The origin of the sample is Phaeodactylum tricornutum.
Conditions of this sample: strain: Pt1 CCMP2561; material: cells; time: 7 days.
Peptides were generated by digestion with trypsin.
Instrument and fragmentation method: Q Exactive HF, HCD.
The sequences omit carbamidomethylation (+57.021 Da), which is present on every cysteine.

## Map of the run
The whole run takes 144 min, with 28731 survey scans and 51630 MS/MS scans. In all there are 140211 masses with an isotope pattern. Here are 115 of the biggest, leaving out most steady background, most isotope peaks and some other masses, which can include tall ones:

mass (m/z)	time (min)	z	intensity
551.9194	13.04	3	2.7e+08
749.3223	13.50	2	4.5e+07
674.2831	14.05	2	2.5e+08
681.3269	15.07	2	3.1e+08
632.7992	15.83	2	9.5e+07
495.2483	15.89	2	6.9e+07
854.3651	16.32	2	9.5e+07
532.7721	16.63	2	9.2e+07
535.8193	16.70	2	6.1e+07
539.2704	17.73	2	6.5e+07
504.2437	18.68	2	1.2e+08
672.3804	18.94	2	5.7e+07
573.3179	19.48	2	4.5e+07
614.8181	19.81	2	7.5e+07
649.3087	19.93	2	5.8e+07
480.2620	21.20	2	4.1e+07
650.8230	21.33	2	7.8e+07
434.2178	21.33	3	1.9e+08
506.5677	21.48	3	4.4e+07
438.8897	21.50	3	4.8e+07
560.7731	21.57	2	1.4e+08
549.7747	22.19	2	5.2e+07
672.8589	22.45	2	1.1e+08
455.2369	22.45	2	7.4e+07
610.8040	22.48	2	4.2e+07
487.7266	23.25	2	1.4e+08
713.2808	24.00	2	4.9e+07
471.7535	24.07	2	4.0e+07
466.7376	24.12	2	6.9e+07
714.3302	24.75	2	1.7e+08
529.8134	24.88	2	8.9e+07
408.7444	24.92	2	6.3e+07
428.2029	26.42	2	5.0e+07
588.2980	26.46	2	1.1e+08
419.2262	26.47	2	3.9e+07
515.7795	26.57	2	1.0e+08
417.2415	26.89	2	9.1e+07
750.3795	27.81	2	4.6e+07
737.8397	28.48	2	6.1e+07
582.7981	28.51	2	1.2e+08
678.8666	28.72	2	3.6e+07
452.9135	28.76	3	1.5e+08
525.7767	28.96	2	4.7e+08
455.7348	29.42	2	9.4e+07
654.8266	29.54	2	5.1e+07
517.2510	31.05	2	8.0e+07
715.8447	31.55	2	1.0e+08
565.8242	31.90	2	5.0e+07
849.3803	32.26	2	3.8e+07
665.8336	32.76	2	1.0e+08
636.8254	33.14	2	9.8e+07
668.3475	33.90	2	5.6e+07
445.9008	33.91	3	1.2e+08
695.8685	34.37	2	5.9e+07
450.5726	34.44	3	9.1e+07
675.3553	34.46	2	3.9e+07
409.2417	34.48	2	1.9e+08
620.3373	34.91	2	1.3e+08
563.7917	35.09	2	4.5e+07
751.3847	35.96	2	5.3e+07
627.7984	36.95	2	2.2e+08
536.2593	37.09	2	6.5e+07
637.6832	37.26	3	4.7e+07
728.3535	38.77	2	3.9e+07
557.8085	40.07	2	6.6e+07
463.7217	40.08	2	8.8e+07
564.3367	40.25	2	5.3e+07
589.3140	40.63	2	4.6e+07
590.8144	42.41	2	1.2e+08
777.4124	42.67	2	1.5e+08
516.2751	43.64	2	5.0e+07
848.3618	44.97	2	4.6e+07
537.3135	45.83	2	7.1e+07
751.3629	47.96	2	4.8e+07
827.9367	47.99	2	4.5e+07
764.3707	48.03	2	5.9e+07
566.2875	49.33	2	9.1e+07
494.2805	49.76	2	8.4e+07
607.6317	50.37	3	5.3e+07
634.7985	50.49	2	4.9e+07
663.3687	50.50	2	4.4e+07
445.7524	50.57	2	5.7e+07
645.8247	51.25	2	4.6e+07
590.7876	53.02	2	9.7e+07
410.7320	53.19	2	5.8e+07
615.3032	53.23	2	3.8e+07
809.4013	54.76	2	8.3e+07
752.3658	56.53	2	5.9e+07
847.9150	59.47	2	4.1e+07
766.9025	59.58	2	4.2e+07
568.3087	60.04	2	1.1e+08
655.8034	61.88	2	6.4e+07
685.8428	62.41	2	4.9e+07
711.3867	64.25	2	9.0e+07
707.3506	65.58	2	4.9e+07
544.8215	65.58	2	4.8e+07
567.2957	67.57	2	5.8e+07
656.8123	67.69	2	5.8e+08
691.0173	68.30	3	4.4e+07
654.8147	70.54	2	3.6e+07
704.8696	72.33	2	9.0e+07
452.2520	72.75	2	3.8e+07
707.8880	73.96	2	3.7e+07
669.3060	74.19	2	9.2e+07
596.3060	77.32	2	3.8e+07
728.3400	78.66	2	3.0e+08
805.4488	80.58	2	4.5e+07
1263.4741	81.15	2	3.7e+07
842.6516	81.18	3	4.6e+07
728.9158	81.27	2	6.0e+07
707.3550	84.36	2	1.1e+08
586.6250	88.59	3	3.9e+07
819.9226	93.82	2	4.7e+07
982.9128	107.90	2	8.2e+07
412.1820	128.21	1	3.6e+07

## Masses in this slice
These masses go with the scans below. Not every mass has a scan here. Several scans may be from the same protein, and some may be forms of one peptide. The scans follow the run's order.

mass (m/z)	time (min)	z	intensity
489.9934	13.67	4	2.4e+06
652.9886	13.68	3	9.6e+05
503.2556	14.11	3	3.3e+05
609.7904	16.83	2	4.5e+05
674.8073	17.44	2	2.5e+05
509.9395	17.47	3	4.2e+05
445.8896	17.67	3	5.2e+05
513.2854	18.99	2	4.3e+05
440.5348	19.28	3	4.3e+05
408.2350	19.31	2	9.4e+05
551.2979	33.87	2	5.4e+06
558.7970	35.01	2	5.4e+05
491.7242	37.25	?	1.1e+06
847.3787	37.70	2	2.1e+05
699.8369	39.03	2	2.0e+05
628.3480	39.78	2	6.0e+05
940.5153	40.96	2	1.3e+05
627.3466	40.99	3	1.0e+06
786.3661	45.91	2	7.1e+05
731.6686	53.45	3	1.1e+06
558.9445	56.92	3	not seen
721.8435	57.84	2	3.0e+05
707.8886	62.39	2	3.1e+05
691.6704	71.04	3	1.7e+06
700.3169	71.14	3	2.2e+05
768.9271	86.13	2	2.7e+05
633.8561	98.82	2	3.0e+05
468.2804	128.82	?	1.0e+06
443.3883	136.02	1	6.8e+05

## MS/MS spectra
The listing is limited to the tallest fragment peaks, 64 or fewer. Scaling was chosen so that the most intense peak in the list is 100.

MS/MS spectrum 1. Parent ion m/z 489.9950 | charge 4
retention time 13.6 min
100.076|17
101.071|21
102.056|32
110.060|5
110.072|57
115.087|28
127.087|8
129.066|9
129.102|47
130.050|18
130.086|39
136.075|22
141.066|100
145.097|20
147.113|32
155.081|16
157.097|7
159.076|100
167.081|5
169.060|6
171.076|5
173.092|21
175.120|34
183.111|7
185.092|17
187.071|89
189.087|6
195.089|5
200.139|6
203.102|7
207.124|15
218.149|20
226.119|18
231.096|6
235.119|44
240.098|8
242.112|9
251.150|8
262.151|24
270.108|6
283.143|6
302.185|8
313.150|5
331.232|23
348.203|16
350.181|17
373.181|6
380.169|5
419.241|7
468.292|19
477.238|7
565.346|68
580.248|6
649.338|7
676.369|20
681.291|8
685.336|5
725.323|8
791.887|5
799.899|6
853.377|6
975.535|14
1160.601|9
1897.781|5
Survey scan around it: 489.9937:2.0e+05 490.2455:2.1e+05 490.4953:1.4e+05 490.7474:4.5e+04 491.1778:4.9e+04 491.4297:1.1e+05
Assigned peaks:
147.113 y1 +K
218.149 y2 +A
331.232 y3 +L
468.292 y4 +H
565.346 y5 +P
975.535 y9
1160.601 y11 +GQ
649.338 y12^2 +H
799.899 y15^2 +TEA
187.071 b2 +AD
129.102 y1-18
130.086 y1-17
200.139 y2-18
676.369 y6-17
169.060 b2-18
240.098 b3-18
159.076 a2
127.087 internal GP-28
145.097 internal AT-28
155.081 internal GP
173.092 internal AT
185.092 internal TT-18
203.102 internal TT
207.124 internal PH-28
226.119 internal PQ
231.096 internal TE
235.119 internal PH
251.150 internal HL
348.203 internal PHL
380.169 internal HGQG
419.241 internal PHLA
101.071 imm. Q
102.056 imm. E
110.072 imm. H
ID: ADATTEAHGQGPQQPHLAK
Conf.: 0.99
Other contenders: none
Source protein: protein-synthesizing GTPase (PHATRDRAFT_42307, B7GB16)

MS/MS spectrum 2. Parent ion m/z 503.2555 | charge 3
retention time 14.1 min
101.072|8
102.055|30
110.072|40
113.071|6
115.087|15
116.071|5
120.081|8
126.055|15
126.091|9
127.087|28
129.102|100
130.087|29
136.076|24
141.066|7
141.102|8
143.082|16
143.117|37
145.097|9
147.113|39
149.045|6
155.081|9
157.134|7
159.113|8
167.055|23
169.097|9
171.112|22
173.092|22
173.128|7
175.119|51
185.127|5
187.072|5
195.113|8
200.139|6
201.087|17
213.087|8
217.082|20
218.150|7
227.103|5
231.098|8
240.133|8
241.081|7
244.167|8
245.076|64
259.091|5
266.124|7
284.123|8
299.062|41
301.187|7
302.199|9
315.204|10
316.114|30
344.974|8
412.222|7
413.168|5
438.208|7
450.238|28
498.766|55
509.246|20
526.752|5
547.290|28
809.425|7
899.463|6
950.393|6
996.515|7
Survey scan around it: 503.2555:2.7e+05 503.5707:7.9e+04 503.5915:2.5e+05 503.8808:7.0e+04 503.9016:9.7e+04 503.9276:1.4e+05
Assigned peaks:
175.119 y1 +R
899.463 y8
450.238 y8^2
996.515 y9 +P
498.766 y9^2
547.290 y10^2 +P
245.076 b2 +DE
316.114 b3 +A
217.082 a2
102.055 imm. E
ID: DEAVPPPSTGERPR
Conf.: 0.90
Other contenders: none
Source protein: W2 domain-containing protein (PHATRDRAFT_44383, B7FTX2)

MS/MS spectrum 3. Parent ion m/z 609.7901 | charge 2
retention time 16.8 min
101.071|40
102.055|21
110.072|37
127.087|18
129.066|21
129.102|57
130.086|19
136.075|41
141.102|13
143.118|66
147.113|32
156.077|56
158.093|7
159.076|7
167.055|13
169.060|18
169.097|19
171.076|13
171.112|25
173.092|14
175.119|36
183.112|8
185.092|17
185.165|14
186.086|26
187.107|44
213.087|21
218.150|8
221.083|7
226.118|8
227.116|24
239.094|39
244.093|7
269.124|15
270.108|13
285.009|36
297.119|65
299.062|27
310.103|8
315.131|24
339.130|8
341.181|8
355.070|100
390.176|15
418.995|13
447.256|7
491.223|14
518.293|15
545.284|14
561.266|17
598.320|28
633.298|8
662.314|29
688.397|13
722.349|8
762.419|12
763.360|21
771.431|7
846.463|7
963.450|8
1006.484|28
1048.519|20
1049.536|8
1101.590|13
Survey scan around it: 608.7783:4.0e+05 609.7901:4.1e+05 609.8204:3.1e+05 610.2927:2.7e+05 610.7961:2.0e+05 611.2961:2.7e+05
Assigned peaks:
156.077 y1 +H
227.116 y2 +A
390.176 y3 +Y
491.223 y4 +T
633.298 y6 +AA
315.131 b3 +EGQ
169.060 b2-18
297.119 b3-18
102.055 a1
159.076 a2
101.071 imm. Q
110.072 imm. H
136.075 imm. Y
ID: EGQVATAATYAH
Conf.: 0.99
Other contenders: none
Source protein: Phosphoribosyltransferase domain-containing protein (PTTT1_LOCUS5236, A0A8J9T5S3)

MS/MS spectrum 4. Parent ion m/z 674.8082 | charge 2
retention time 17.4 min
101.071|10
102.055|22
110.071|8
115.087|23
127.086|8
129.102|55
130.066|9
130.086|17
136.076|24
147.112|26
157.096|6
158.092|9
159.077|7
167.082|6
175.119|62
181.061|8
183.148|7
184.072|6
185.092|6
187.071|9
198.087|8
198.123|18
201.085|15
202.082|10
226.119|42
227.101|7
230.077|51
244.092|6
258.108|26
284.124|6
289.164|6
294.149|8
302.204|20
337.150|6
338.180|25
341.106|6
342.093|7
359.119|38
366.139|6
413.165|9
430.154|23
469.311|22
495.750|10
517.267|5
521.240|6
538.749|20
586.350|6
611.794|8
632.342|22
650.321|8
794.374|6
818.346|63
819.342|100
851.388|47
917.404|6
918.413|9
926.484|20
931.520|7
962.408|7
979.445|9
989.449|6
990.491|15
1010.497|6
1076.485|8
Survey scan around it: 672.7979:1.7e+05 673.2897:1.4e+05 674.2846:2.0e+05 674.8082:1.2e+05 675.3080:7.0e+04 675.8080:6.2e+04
Assigned peaks:
147.112 y1 +K
294.149 y2 +M[+15.9949]
990.491 y9
495.750 y9^2
230.077 b2 +ND
359.119 b3 +E
129.102 y1-18
130.086 y1-17
632.342 y6-18
341.106 b3-18
342.093 b3-17
202.082 a2
101.071 imm. Q
102.055 imm. E
ID: NDEPQDGSVLM[+15.9949]K
Conf.: 0.90
Other contenders: none
Source protein: Protein arginine N-methyltransferase domain-containing protein (PHATRDRAFT_54710, B7G3R9)

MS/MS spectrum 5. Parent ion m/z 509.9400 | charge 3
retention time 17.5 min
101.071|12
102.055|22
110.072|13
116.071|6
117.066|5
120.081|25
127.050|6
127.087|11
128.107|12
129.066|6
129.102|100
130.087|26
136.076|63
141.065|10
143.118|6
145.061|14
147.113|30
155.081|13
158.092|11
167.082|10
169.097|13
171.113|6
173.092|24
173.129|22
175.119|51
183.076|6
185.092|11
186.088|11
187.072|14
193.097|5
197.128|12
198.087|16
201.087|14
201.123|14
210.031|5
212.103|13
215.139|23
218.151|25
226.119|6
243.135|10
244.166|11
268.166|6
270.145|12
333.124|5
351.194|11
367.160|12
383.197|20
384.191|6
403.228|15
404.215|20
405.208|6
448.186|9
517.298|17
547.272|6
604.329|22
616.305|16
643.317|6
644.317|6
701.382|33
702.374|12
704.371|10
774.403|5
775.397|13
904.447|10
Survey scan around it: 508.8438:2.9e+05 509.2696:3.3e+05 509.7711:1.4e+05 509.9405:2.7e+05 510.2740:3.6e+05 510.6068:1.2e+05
Assigned peaks:
147.113 y1 +K
218.151 y2 +A
404.215 y4 +GE
517.298 y5 +I
604.329 y6 +S
701.382 y7 +P
351.194 y7^2
145.061 b2 +GS
129.102 y1-18
130.087 y1-17
201.123 y2-17
127.050 b2-18
198.087 b3-18
405.208 b9-18^2
117.066 a2
268.166 internal PAV
102.055 imm. E
ID: GSATKPAVDPSIGEAK
Conf.: 0.90
Other contenders: none
Source protein: dAMP1 SANT/Myb-like domain-containing protein (PHATRDRAFT_45548, B7FY22)

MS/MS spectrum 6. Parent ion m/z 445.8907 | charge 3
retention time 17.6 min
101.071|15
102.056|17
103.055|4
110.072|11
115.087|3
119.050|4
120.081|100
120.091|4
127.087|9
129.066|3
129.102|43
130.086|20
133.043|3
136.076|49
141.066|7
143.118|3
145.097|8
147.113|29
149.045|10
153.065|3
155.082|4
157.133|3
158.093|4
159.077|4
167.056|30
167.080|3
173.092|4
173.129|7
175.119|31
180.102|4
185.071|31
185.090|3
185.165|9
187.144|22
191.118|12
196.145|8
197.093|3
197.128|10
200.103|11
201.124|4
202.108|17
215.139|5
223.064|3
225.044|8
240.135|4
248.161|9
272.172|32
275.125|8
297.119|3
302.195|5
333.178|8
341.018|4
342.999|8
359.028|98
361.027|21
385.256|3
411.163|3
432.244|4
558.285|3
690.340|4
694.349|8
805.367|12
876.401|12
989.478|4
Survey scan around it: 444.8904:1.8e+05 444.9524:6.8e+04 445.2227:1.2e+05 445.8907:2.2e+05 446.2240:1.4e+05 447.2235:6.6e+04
Assigned peaks:
147.113 y1 +K
690.340 y5
805.367 y6 +D
876.401 y7 +A
989.478 y8 +L
129.102 y1-18
130.086 y1-17
191.118 a2
101.071 imm. Q
102.056 imm. E
120.081 imm. F
ID: FAQLADEEREK
Conf.: 0.85
Other contenders: none
Source protein: W2 domain-containing protein (PHATRDRAFT_44383, B7FTX2)

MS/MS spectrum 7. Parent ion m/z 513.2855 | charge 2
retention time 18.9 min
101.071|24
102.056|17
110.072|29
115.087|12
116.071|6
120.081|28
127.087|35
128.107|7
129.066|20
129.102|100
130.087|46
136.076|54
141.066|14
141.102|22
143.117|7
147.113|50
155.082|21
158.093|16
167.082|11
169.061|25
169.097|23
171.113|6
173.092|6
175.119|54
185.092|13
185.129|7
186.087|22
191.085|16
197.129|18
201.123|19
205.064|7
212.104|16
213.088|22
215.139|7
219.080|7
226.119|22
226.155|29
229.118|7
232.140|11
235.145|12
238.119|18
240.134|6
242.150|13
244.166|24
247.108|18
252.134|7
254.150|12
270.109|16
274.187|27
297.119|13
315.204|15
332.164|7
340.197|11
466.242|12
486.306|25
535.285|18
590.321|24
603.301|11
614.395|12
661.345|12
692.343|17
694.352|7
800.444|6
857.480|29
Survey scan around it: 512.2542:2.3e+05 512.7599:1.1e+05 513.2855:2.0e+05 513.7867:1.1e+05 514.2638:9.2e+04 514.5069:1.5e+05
Assigned peaks:
147.113 y1 +K
244.166 y2 +P
315.204 y3 +A
800.444 y8
857.480 y9 +G
169.097 b2 +AP
226.119 b3 +G
129.102 y1-18
130.087 y1-17
226.155 y2-18
141.102 a2
ID: APGSSLPTAPK
Conf.: 0.98
Other contenders: none
Source protein: W2 domain-containing protein (PHATRDRAFT_44383, B7FTX2)

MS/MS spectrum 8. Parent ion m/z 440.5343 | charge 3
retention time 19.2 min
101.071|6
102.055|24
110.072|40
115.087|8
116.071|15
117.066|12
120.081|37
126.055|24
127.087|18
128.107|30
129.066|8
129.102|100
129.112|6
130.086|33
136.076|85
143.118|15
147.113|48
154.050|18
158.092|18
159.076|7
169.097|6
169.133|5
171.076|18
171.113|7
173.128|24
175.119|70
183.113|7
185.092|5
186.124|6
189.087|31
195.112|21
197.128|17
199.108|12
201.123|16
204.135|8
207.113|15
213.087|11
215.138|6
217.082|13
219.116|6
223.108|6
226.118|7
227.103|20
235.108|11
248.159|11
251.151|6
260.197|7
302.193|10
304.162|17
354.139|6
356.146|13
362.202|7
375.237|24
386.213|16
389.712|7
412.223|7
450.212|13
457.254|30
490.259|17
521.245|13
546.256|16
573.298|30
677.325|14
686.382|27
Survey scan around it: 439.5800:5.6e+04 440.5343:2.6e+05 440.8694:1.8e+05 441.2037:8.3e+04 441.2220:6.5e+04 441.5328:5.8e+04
Assigned peaks:
175.119 y1 +R
375.237 y3 +LS
490.259 y4 +D
217.082 b2 +SE
158.092 y1-17
573.298 y5-64
686.382 y6-64
189.087 a2
102.055 imm. E
110.072 imm. H
129.112 imm. R
ID: SETDHLM[+15.9949]DLSR
Conf.: 0.50
Other contenders: none
Source protein: dAMP1 SANT/Myb-like domain-containing protein (PHATRDRAFT_45548, B7FY22), if the peptide is right

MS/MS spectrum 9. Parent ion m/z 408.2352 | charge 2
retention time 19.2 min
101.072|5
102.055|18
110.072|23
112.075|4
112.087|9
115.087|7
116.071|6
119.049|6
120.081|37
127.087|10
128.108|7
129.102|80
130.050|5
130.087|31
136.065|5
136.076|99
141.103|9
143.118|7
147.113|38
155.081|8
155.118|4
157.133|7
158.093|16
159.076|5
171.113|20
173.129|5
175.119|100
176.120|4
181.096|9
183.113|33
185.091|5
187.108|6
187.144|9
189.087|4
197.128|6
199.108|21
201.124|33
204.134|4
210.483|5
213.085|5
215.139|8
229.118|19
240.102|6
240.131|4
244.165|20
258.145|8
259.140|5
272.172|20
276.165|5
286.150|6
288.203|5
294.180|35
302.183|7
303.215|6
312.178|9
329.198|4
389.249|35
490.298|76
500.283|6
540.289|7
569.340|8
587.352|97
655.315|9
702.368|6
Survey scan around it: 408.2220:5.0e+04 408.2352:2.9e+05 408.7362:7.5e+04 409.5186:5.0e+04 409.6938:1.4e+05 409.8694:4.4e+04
Assigned peaks:
175.119 y1 +R
276.165 y2 +T
389.249 y3 +L
490.298 y4 +T
587.352 y5 +P
294.180 y5^2
702.368 y6 +D
229.118 b2 +ID
158.093 y1-17
259.140 y2-17
569.340 y5-18
201.124 a2
112.087 imm. R-17
ID: IDPTLTR
Conf.: 0.85
Other contenders: VEPTLTR, probability 0.10
Another sequence also explains some of the peaks.
Source protein: protein-synthesizing GTPase (PHATRDRAFT_42307, B7GB16)

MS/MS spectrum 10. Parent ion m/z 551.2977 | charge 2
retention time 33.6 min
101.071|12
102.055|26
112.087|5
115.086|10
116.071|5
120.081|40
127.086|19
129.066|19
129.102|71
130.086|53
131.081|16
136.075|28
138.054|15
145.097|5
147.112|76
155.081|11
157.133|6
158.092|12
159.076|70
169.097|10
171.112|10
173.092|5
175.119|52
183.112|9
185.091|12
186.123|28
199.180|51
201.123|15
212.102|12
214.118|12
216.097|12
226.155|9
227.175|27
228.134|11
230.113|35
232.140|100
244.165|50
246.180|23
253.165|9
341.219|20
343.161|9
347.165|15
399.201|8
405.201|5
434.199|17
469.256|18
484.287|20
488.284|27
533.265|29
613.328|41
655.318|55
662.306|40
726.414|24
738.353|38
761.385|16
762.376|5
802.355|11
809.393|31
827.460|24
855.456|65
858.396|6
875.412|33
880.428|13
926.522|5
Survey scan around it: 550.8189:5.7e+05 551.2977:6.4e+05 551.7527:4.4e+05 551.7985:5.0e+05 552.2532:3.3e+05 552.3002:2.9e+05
Assigned peaks:
175.119 y1 +R
232.140 y2 +G
347.165 y3 +N[+0.9840]
434.199 y4 +S
533.265 y5 +V
662.306 y6 +E
761.385 y7 +V
875.412 y8 +N
227.175 b2 +LL
341.219 b3 +N
158.092 y1-17
858.396 y8-17
199.180 a2
343.161 internal NVE
102.055 imm. E
112.087 imm. R-17
ID: LLNVEVSN[+0.9840]GR
Conf.: 0.99
Other contenders: none
Source protein: Protein fucoxanthin chlorophyll a/c protein (Lhcf17, B7GC99)

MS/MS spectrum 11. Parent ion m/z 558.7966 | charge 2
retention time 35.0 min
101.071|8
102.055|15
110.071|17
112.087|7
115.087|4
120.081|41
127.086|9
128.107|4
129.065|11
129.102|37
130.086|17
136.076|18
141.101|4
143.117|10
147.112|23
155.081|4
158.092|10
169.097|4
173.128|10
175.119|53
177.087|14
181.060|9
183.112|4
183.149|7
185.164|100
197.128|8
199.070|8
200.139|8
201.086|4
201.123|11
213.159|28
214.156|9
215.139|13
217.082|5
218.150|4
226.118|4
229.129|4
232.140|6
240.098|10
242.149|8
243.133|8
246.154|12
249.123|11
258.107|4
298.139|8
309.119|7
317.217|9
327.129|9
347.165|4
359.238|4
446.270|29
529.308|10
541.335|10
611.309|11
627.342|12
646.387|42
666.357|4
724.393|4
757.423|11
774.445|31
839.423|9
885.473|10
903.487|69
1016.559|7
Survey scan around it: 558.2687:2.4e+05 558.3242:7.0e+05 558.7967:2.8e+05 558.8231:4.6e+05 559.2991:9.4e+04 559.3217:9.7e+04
Assigned peaks:
177.087 y2 +SA
627.342 b6
169.097 b2-17
102.055 imm. E
ID: KGNVVEIAESA
Conf.: 0.60
Other contenders: none
Source protein: protein-synthesizing GTPase (PHATRDRAFT_42307, B7GB16), if the peptide is right
Likely co-fragmented peptide: VIEQSLSIAR (2+, m/z 558.32): y1 175.119, b2 213.159, y2 246.154, y3 359.238, y4 446.270, y6 646.387, y7 774.445, y8 903.487

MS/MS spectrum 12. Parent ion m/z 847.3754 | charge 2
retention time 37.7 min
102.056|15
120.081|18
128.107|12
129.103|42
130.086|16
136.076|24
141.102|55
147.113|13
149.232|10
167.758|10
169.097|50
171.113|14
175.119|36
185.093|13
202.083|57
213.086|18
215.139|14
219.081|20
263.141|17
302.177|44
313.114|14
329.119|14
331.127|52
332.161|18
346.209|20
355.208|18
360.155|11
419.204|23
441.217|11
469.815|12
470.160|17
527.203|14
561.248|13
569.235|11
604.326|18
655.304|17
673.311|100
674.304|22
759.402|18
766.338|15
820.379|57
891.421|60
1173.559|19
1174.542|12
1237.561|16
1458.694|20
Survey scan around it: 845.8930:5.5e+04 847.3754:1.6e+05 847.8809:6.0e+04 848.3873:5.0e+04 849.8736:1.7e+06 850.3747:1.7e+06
Assigned peaks:
147.113 y1 +K
346.209 y4 +GAA
673.311 y7 +PDD
820.379 y8 +F
891.421 y9 +A
202.083 b2 +NS
331.127 b3 +E
129.103 y1-18
130.086 y1-17
655.304 y7-18
313.114 b3-18
527.203 b5-17
360.155 internal FPD
102.056 imm. E
120.081 imm. F
ID: NSEVNCVAFPDDGAAK
Conf.: 0.90
Other contenders: none
Source protein: Phosphoribosyltransferase domain-containing protein (PTTT1_LOCUS5236, A0A8J9T5S3)

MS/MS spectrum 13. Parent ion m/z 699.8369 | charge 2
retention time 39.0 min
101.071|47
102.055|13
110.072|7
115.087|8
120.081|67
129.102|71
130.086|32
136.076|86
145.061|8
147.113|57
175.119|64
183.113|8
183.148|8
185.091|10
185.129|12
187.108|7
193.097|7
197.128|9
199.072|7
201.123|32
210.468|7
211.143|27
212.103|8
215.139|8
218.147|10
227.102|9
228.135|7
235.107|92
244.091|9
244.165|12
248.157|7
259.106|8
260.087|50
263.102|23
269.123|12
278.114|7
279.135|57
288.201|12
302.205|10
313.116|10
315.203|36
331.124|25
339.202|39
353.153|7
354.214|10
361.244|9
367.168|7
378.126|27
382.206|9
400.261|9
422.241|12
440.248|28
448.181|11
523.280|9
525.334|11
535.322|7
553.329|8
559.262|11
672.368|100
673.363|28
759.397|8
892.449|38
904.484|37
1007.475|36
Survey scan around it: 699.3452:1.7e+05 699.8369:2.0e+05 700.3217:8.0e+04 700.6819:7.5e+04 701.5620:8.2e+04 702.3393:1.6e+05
Assigned peaks:
175.119 y1 +R
288.201 y2 +I
672.368 y6
892.449 y8 +GY
1007.475 y9 +N[+0.9840]
263.102 b2 +DF
559.262 y10-18^2
235.107 a2
448.181 internal FQN[+0.9840]G
101.071 imm. Q
102.055 imm. E
120.081 imm. F
136.076 imm. Y
ID: DFQN[+0.9840]GYPGETIR at M+1
Conf.: 0.55
Other contenders: none
Source protein: Methionyl-tRNA formyltransferase, mitochondrial (PTTT1_LOCUS49950, A0A8J9TYH8), if the peptide is right

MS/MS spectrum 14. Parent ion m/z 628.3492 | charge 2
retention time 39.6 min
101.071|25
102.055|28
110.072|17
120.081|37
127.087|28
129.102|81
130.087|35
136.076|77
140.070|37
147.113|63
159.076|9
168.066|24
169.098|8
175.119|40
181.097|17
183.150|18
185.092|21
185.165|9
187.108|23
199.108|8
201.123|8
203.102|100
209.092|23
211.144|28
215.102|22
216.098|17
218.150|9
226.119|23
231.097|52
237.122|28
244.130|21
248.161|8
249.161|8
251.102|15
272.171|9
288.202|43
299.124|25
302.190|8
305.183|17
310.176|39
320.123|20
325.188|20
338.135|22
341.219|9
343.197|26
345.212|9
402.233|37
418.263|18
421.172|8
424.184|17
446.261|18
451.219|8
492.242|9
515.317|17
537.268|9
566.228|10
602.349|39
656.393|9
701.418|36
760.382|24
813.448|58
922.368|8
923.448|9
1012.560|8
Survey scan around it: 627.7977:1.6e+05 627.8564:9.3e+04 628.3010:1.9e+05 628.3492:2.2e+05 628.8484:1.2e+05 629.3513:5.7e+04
Assigned peaks:
147.113 y1 +K
248.161 y2 +T
345.212 y3 +P
402.233 y4 +G
515.317 y5 +L
602.349 y6 +S
701.418 y7 +V
129.102 y1-18
130.087 y1-17
1012.560 y10-17
209.092 b2-18
424.184 b4-18
537.268 b5-18
102.055 a1
199.108 a2
ID: EPTNIVSLGPTK
Conf.: 0.99
Other contenders: none
Source protein: Methionyl-tRNA formyltransferase, mitochondrial (PTTT1_LOCUS49950, A0A8J9TYH8)

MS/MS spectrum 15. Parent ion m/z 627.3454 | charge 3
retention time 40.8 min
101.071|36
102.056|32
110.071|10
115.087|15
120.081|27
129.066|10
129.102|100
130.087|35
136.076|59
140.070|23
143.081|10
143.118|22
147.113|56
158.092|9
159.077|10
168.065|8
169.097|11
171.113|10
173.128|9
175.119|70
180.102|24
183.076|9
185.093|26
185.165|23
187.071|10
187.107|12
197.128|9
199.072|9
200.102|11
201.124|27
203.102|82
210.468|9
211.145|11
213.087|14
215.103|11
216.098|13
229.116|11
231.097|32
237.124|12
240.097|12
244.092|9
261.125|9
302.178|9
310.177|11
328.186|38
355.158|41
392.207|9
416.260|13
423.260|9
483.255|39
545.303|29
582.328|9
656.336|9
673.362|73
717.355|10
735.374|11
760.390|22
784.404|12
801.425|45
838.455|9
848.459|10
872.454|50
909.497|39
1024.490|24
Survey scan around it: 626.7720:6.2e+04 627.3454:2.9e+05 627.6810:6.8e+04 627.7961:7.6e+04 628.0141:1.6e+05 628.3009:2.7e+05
Assigned peaks:
175.119 y1 +R
416.260 y3 +QI
545.303 y4 +E
673.362 y5 +Q
801.425 y6 +Q
872.454 y7 +A
215.103 b2 +VD
328.186 b3 +L
838.455 b8
909.497 b9 +A
158.092 y1-17
656.336 y5-17
784.404 y6-17
392.207 y6-18^2
310.177 b3-18
187.107 a2
355.158 internal PDAA
101.071 imm. Q
102.056 imm. E
ID: VDLVKPDAAVAQQEQIR
Conf.: 0.99
Other contenders: none
Source protein: protein-synthesizing GTPase (PHATRDRAFT_42307, B7GB16)

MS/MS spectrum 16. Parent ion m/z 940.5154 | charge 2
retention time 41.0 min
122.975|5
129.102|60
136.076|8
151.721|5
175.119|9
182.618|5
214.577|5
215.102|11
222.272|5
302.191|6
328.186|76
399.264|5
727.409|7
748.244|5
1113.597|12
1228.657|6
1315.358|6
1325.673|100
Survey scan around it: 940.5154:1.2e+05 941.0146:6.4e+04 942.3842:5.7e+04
The same neutral mass as scan 15, in a different charge state and at about the same time. Shared peaks include that scan's b2, b3 and y1.
Assigned peaks:
175.119 y1 +R
1113.597 y10
1325.673 y12 +PD
215.102 b2 +VD
328.186 b3 +L
ID: VDLVKPDAAVAQQEQIR
Conf.: 0.90
Other contenders: none
Source protein: protein-synthesizing GTPase (PHATRDRAFT_42307, B7GB16)

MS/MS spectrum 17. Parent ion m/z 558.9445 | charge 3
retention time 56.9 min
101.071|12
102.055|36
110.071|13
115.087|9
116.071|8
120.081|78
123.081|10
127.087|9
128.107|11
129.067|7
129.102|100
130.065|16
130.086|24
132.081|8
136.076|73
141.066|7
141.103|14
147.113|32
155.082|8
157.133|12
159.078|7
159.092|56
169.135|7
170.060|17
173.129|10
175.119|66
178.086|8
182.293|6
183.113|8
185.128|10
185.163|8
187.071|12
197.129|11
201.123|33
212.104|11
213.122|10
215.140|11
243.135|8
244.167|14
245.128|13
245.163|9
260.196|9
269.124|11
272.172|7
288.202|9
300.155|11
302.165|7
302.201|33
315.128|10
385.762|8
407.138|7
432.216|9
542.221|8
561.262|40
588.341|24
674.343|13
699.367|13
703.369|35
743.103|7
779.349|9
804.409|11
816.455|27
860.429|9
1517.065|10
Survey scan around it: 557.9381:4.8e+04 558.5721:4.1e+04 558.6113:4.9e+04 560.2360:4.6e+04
Assigned peaks:
175.119 y1 +R
432.216 y3 +EQ
561.262 y4 +E
674.343 y5 +I
860.429 y6 +W
315.128 b3 +QGE
101.071 a1
102.055 imm. E
159.092 imm. W
ID: QGEELKEWIEEQR at M+1
Conf.: 0.99
Other contenders: none
Source protein: W2 domain-containing protein (PHATRDRAFT_44383, B7FTX2)

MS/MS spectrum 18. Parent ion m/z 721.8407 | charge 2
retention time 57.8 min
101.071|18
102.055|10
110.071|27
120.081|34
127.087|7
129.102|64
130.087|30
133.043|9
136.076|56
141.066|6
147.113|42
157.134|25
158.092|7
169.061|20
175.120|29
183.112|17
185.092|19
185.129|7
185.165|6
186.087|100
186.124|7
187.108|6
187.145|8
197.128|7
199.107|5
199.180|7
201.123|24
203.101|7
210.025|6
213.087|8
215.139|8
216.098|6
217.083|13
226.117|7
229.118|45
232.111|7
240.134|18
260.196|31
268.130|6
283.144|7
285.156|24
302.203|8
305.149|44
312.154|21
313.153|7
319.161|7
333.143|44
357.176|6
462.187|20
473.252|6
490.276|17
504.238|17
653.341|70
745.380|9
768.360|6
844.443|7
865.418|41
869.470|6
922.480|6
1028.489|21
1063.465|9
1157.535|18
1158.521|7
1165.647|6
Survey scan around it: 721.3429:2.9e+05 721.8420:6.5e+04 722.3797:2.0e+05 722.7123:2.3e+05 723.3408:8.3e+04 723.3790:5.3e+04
Assigned peaks:
175.120 y1 +R
490.276 y4 +PFA
653.341 y5 +Y
768.360 y6 +D
865.418 y7 +P
1028.489 y8 +Y
1157.535 y9 +E
186.087 b2 +AN
285.156 b3 +V
473.252 y4-17
169.061 b2-17
268.130 b3-17
158.092 a2
102.055 imm. E
120.081 imm. F
136.076 imm. Y
ID: ANVEYPDYPFAR at M+1
Conf.: 0.99
Other contenders: none
Source protein: dAMP1 SANT/Myb-like domain-containing protein (PHATRDRAFT_45548, B7FY22)

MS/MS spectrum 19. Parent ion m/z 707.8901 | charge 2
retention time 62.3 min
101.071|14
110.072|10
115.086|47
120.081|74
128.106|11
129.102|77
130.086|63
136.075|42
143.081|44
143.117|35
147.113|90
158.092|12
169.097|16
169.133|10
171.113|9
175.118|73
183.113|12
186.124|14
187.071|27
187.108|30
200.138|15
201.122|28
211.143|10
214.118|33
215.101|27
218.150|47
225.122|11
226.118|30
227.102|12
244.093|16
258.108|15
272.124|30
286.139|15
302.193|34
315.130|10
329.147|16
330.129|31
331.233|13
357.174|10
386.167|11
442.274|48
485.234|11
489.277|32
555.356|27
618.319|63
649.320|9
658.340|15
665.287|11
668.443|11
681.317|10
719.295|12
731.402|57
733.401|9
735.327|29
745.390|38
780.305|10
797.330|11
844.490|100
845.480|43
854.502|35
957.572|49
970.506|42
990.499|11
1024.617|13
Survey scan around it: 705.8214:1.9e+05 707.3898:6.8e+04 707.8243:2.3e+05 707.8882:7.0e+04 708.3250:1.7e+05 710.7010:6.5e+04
Assigned peaks:
175.118 y1 +R
489.277 y5
618.319 y6 +E
731.402 y7 +I
844.490 y8 +L
957.572 y9 +L
143.081 b2 +AA
214.118 b3 +A
329.147 b4 +D
158.092 y1-17
115.086 a2
186.124 a3
258.108 internal AAD
315.130 internal ADQ
357.174 internal DQL
386.167 internal AADQ
101.071 imm. Q
ID: AAADQLLIETAAAR at M+1
Conf.: 0.99
Other contenders: none
Source protein: dAMP1 SANT/Myb-like domain-containing protein (PHATRDRAFT_45548, B7FY22)

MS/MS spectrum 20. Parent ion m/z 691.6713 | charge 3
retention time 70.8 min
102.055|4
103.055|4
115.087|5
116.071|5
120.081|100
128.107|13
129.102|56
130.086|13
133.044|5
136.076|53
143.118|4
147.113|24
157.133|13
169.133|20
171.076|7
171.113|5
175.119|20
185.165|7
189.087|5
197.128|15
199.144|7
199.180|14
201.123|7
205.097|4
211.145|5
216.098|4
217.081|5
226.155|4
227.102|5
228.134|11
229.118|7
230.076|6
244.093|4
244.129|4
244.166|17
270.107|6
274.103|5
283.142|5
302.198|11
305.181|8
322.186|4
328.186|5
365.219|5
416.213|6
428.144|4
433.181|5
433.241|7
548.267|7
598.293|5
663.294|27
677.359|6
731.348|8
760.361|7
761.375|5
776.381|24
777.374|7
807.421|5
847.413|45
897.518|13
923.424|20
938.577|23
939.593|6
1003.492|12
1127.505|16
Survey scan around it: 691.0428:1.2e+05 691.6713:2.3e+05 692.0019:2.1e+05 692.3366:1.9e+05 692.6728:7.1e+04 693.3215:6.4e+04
Assigned peaks:
147.113 y1 +K
305.181 y3 +SA
433.241 y4 +Q
548.267 y5 +D
663.294 y6 +D
776.381 y7 +L
847.413 y8 +A
226.155 b2 +KP
760.361 b8
923.424 b9 +Y
1127.505 b11 +FG
129.102 y1-18
130.086 y1-17
201.123 y2-17
416.213 y4-17
143.118 internal VA-28
171.113 internal VA
205.097 internal FG
216.098 internal QS
228.134 internal GVA
229.118 internal LD
244.093 internal DQ
270.107 internal PGD
120.081 imm. F
136.076 imm. Y
ID: KPGDFGTGYFGVALDDQSAK
Conf.: 0.99
Other contenders: none
Source protein: Protein fucoxanthin chlorophyll a/c protein (Lhcf17, B7GC99)

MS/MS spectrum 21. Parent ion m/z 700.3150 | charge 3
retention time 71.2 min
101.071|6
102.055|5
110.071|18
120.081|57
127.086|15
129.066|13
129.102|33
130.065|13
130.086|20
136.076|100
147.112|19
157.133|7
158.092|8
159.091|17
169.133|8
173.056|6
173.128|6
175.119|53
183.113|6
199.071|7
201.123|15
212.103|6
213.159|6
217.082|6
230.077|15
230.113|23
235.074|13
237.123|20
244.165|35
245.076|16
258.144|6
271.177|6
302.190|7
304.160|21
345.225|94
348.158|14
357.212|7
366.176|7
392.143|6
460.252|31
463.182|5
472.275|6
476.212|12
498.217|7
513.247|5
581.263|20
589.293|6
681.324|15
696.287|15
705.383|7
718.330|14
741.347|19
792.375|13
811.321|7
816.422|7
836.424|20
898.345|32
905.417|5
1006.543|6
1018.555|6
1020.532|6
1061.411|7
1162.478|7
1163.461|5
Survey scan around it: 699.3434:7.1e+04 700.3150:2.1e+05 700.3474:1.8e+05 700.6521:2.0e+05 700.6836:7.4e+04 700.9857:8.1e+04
Assigned peaks:
175.119 y1 +R
581.263 y4 +EYN
696.287 y5 +D
811.321 y6 +D
898.345 y7 +S
1061.411 y8 +Y
1162.478 y9 +T
513.247 b4
741.347 b6 +LD
158.092 y1-17
1020.532 b9-18
366.176 internal DIH
102.055 imm. E
110.071 imm. H
120.081 imm. F
136.076 imm. Y
ID: FDIHLDPVTYSDDEYNR
Conf.: 0.99
Other contenders: none
Source protein: dAMP1 SANT/Myb-like domain-containing protein (PHATRDRAFT_45548, B7FY22)

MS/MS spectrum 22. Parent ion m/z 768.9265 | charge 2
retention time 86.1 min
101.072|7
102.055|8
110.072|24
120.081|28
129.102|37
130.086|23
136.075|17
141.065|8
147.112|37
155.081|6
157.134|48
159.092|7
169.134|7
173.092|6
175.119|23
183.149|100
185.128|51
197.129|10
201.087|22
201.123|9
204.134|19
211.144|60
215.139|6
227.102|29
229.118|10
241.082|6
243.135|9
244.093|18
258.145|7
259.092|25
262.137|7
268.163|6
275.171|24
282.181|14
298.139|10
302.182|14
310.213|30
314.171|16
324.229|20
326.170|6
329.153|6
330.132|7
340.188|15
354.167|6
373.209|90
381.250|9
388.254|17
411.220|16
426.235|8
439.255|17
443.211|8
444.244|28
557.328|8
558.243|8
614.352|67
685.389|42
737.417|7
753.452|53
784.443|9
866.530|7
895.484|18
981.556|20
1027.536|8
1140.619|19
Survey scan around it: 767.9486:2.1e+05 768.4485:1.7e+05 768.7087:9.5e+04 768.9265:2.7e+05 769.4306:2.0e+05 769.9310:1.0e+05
Assigned peaks:
147.112 y1 +K
373.209 y3 +PE
444.244 y4 +A
557.328 y5 +L
753.452 y7 +PV
866.530 y8 +I
981.556 y9 +D
185.128 b2 +LA
314.171 b3 +E
443.211 b4 +E
129.102 y1-18
130.086 y1-17
258.145 y2-18
426.235 y4-18
157.134 a2
298.139 internal APE
310.213 internal IPV
326.170 internal DIP
381.250 internal PVLA
411.220 internal LAPE
439.255 internal LDIP
102.055 imm. E
ID: LAEELDIPVLAPEK
Conf.: 0.99
Other contenders: none
Source protein: Methionyl-tRNA formyltransferase, mitochondrial (PTTT1_LOCUS49950, A0A8J9TYH8)
Likely co-fragmented peptide: LAPILDQVAPEIAGK (2+, m/z 767.95): y2 204.134, y3 275.171, b3 282.181, y4 388.254, y6 614.352, y7 685.389, y10 1027.536, y11 1140.619

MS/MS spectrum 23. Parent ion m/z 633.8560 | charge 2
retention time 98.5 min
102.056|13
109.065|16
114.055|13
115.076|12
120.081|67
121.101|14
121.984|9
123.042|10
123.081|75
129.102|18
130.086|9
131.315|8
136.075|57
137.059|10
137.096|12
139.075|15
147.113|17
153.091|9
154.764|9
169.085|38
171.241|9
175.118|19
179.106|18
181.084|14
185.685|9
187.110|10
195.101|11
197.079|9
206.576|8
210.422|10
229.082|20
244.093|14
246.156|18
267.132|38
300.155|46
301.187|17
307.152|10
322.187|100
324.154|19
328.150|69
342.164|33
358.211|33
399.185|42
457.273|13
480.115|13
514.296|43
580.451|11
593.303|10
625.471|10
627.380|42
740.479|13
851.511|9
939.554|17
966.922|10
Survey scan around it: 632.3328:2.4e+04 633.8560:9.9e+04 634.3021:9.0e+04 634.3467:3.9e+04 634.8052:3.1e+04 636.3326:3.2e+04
Assigned peaks:
147.113 y1 +K
301.187 y3 +GP
358.211 y4 +G
457.273 y5 +V
514.296 y6 +G
627.380 y7 +L
939.554 y10 +AQI
114.055 b1 +[+42.0106]-A
229.082 b2 +D
328.150 b3 +V
399.185 b4 +A
129.102 y1-18
130.086 y1-17
300.155 a3
ID: [+42.0106]-ADVAQILGVGGPK
Conf.: 0.99
Other contenders: none
Source protein: dAMP1 SANT/Myb-like domain-containing protein (PHATRDRAFT_45548, B7FY22)

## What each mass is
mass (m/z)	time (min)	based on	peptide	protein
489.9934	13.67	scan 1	ADATTEAHGQGPQQPHLAK	protein-synthesizing GTPase (B7GB16)
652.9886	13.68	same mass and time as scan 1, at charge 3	ADATTEAHGQGPQQPHLAK	protein-synthesizing GTPase (B7GB16)
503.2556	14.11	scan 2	DEAVPPPSTGERPR	W2 domain-containing protein (B7FTX2)
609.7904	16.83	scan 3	EGQVATAATYAH	Phosphoribosyltransferase domain-containing protein (A0A8J9T5S3)
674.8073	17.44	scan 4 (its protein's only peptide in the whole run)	NDEPQDGSVLM[+15.9949]K	Protein arginine N-methyltransferase domain-containing protein (B7G3R9) (rests on one peptide)
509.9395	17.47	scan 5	GSATKPAVDPSIGEAK	dAMP1 SANT/Myb-like domain-containing protein (B7FY22)
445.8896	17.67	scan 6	FAQLADEEREK	W2 domain-containing protein (B7FTX2)
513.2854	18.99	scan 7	APGSSLPTAPK	W2 domain-containing protein (B7FTX2)
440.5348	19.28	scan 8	SETDHLM[+15.9949]DLSR (only a guess)	dAMP1 SANT/Myb-like domain-containing protein (B7FY22), if the peptide is right
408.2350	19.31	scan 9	IDPTLTR	protein-synthesizing GTPase (B7GB16)
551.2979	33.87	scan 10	LLNVEVSN[+0.9840]GR	Lhcf17
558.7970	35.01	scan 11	KGNVVEIAESA (uncertain)	protein-synthesizing GTPase (B7GB16), if the peptide is right
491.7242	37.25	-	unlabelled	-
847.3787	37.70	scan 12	NSEVNCVAFPDDGAAK	Phosphoribosyltransferase domain-containing protein (A0A8J9T5S3)
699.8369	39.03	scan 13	DFQN[+0.9840]GYPGETIR at M+1 (uncertain)	Methionyl-tRNA formyltransferase, mitochondrial (A0A8J9TYH8), if the peptide is right
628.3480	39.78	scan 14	EPTNIVSLGPTK	Methionyl-tRNA formyltransferase, mitochondrial (A0A8J9TYH8)
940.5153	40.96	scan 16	VDLVKPDAAVAQQEQIR	protein-synthesizing GTPase (B7GB16)
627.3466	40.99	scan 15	VDLVKPDAAVAQQEQIR	protein-synthesizing GTPase (B7GB16)
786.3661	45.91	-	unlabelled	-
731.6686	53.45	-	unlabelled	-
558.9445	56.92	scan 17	QGEELKEWIEEQR at M+1	W2 domain-containing protein (B7FTX2)
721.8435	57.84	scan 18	ANVEYPDYPFAR at M+1	dAMP1 SANT/Myb-like domain-containing protein (B7FY22)
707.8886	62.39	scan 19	AAADQLLIETAAAR at M+1	dAMP1 SANT/Myb-like domain-containing protein (B7FY22)
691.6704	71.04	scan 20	KPGDFGTGYFGVALDDQSAK	Lhcf17
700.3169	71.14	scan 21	FDIHLDPVTYSDDEYNR	dAMP1 SANT/Myb-like domain-containing protein (B7FY22)
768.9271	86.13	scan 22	LAEELDIPVLAPEK	Methionyl-tRNA formyltransferase, mitochondrial (A0A8J9TYH8)
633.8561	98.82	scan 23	[+42.0106]-ADVAQILGVGGPK	dAMP1 SANT/Myb-like domain-containing protein (B7FY22)
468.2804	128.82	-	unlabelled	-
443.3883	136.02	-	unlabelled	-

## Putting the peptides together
- Scans 1, 9, 15 and 16: 3 peptides of protein-synthesizing GTPase (PHATRDRAFT_42307, B7GB16). These scans cover residues 3-21, 175-191 and 325-331 of its 453 residues. Scan 11 may belong here too.
- Scans 2, 6, 7 and 17: 4 peptides of W2 domain-containing protein (PHATRDRAFT_44383, B7FTX2). These scans cover residues 19-29, 229-242, 365-375 and 621-633 of its 767 residues.
- Scans 3 and 12: 2 peptides of Phosphoribosyltransferase domain-containing protein (PTTT1_LOCUS5236, A0A8J9T5S3). These scans cover residues 90-101 and 150-165 of its 287 residues.
- Scans 5, 18, 19, 21 and 23: 5 peptides of dAMP1 SANT/Myb-like domain-containing protein (PHATRDRAFT_45548, B7FY22). These scans cover residues 2-14, 121-149, 240-253 and 587-602 of its 613 residues. Scan 8 may belong here too.
- Scans 10 and 20: 2 peptides of Protein fucoxanthin chlorophyll a/c protein (Lhcf17, B7GC99). These scans cover residues 147-166 and 170-179 of its 206 residues.
- Scans 14 and 22: 2 peptides of Methionyl-tRNA formyltransferase, mitochondrial (PTTT1_LOCUS49950, A0A8J9TYH8). These scans cover residues 58-71 and 283-294 of its 336 residues. Scan 13 may belong here too.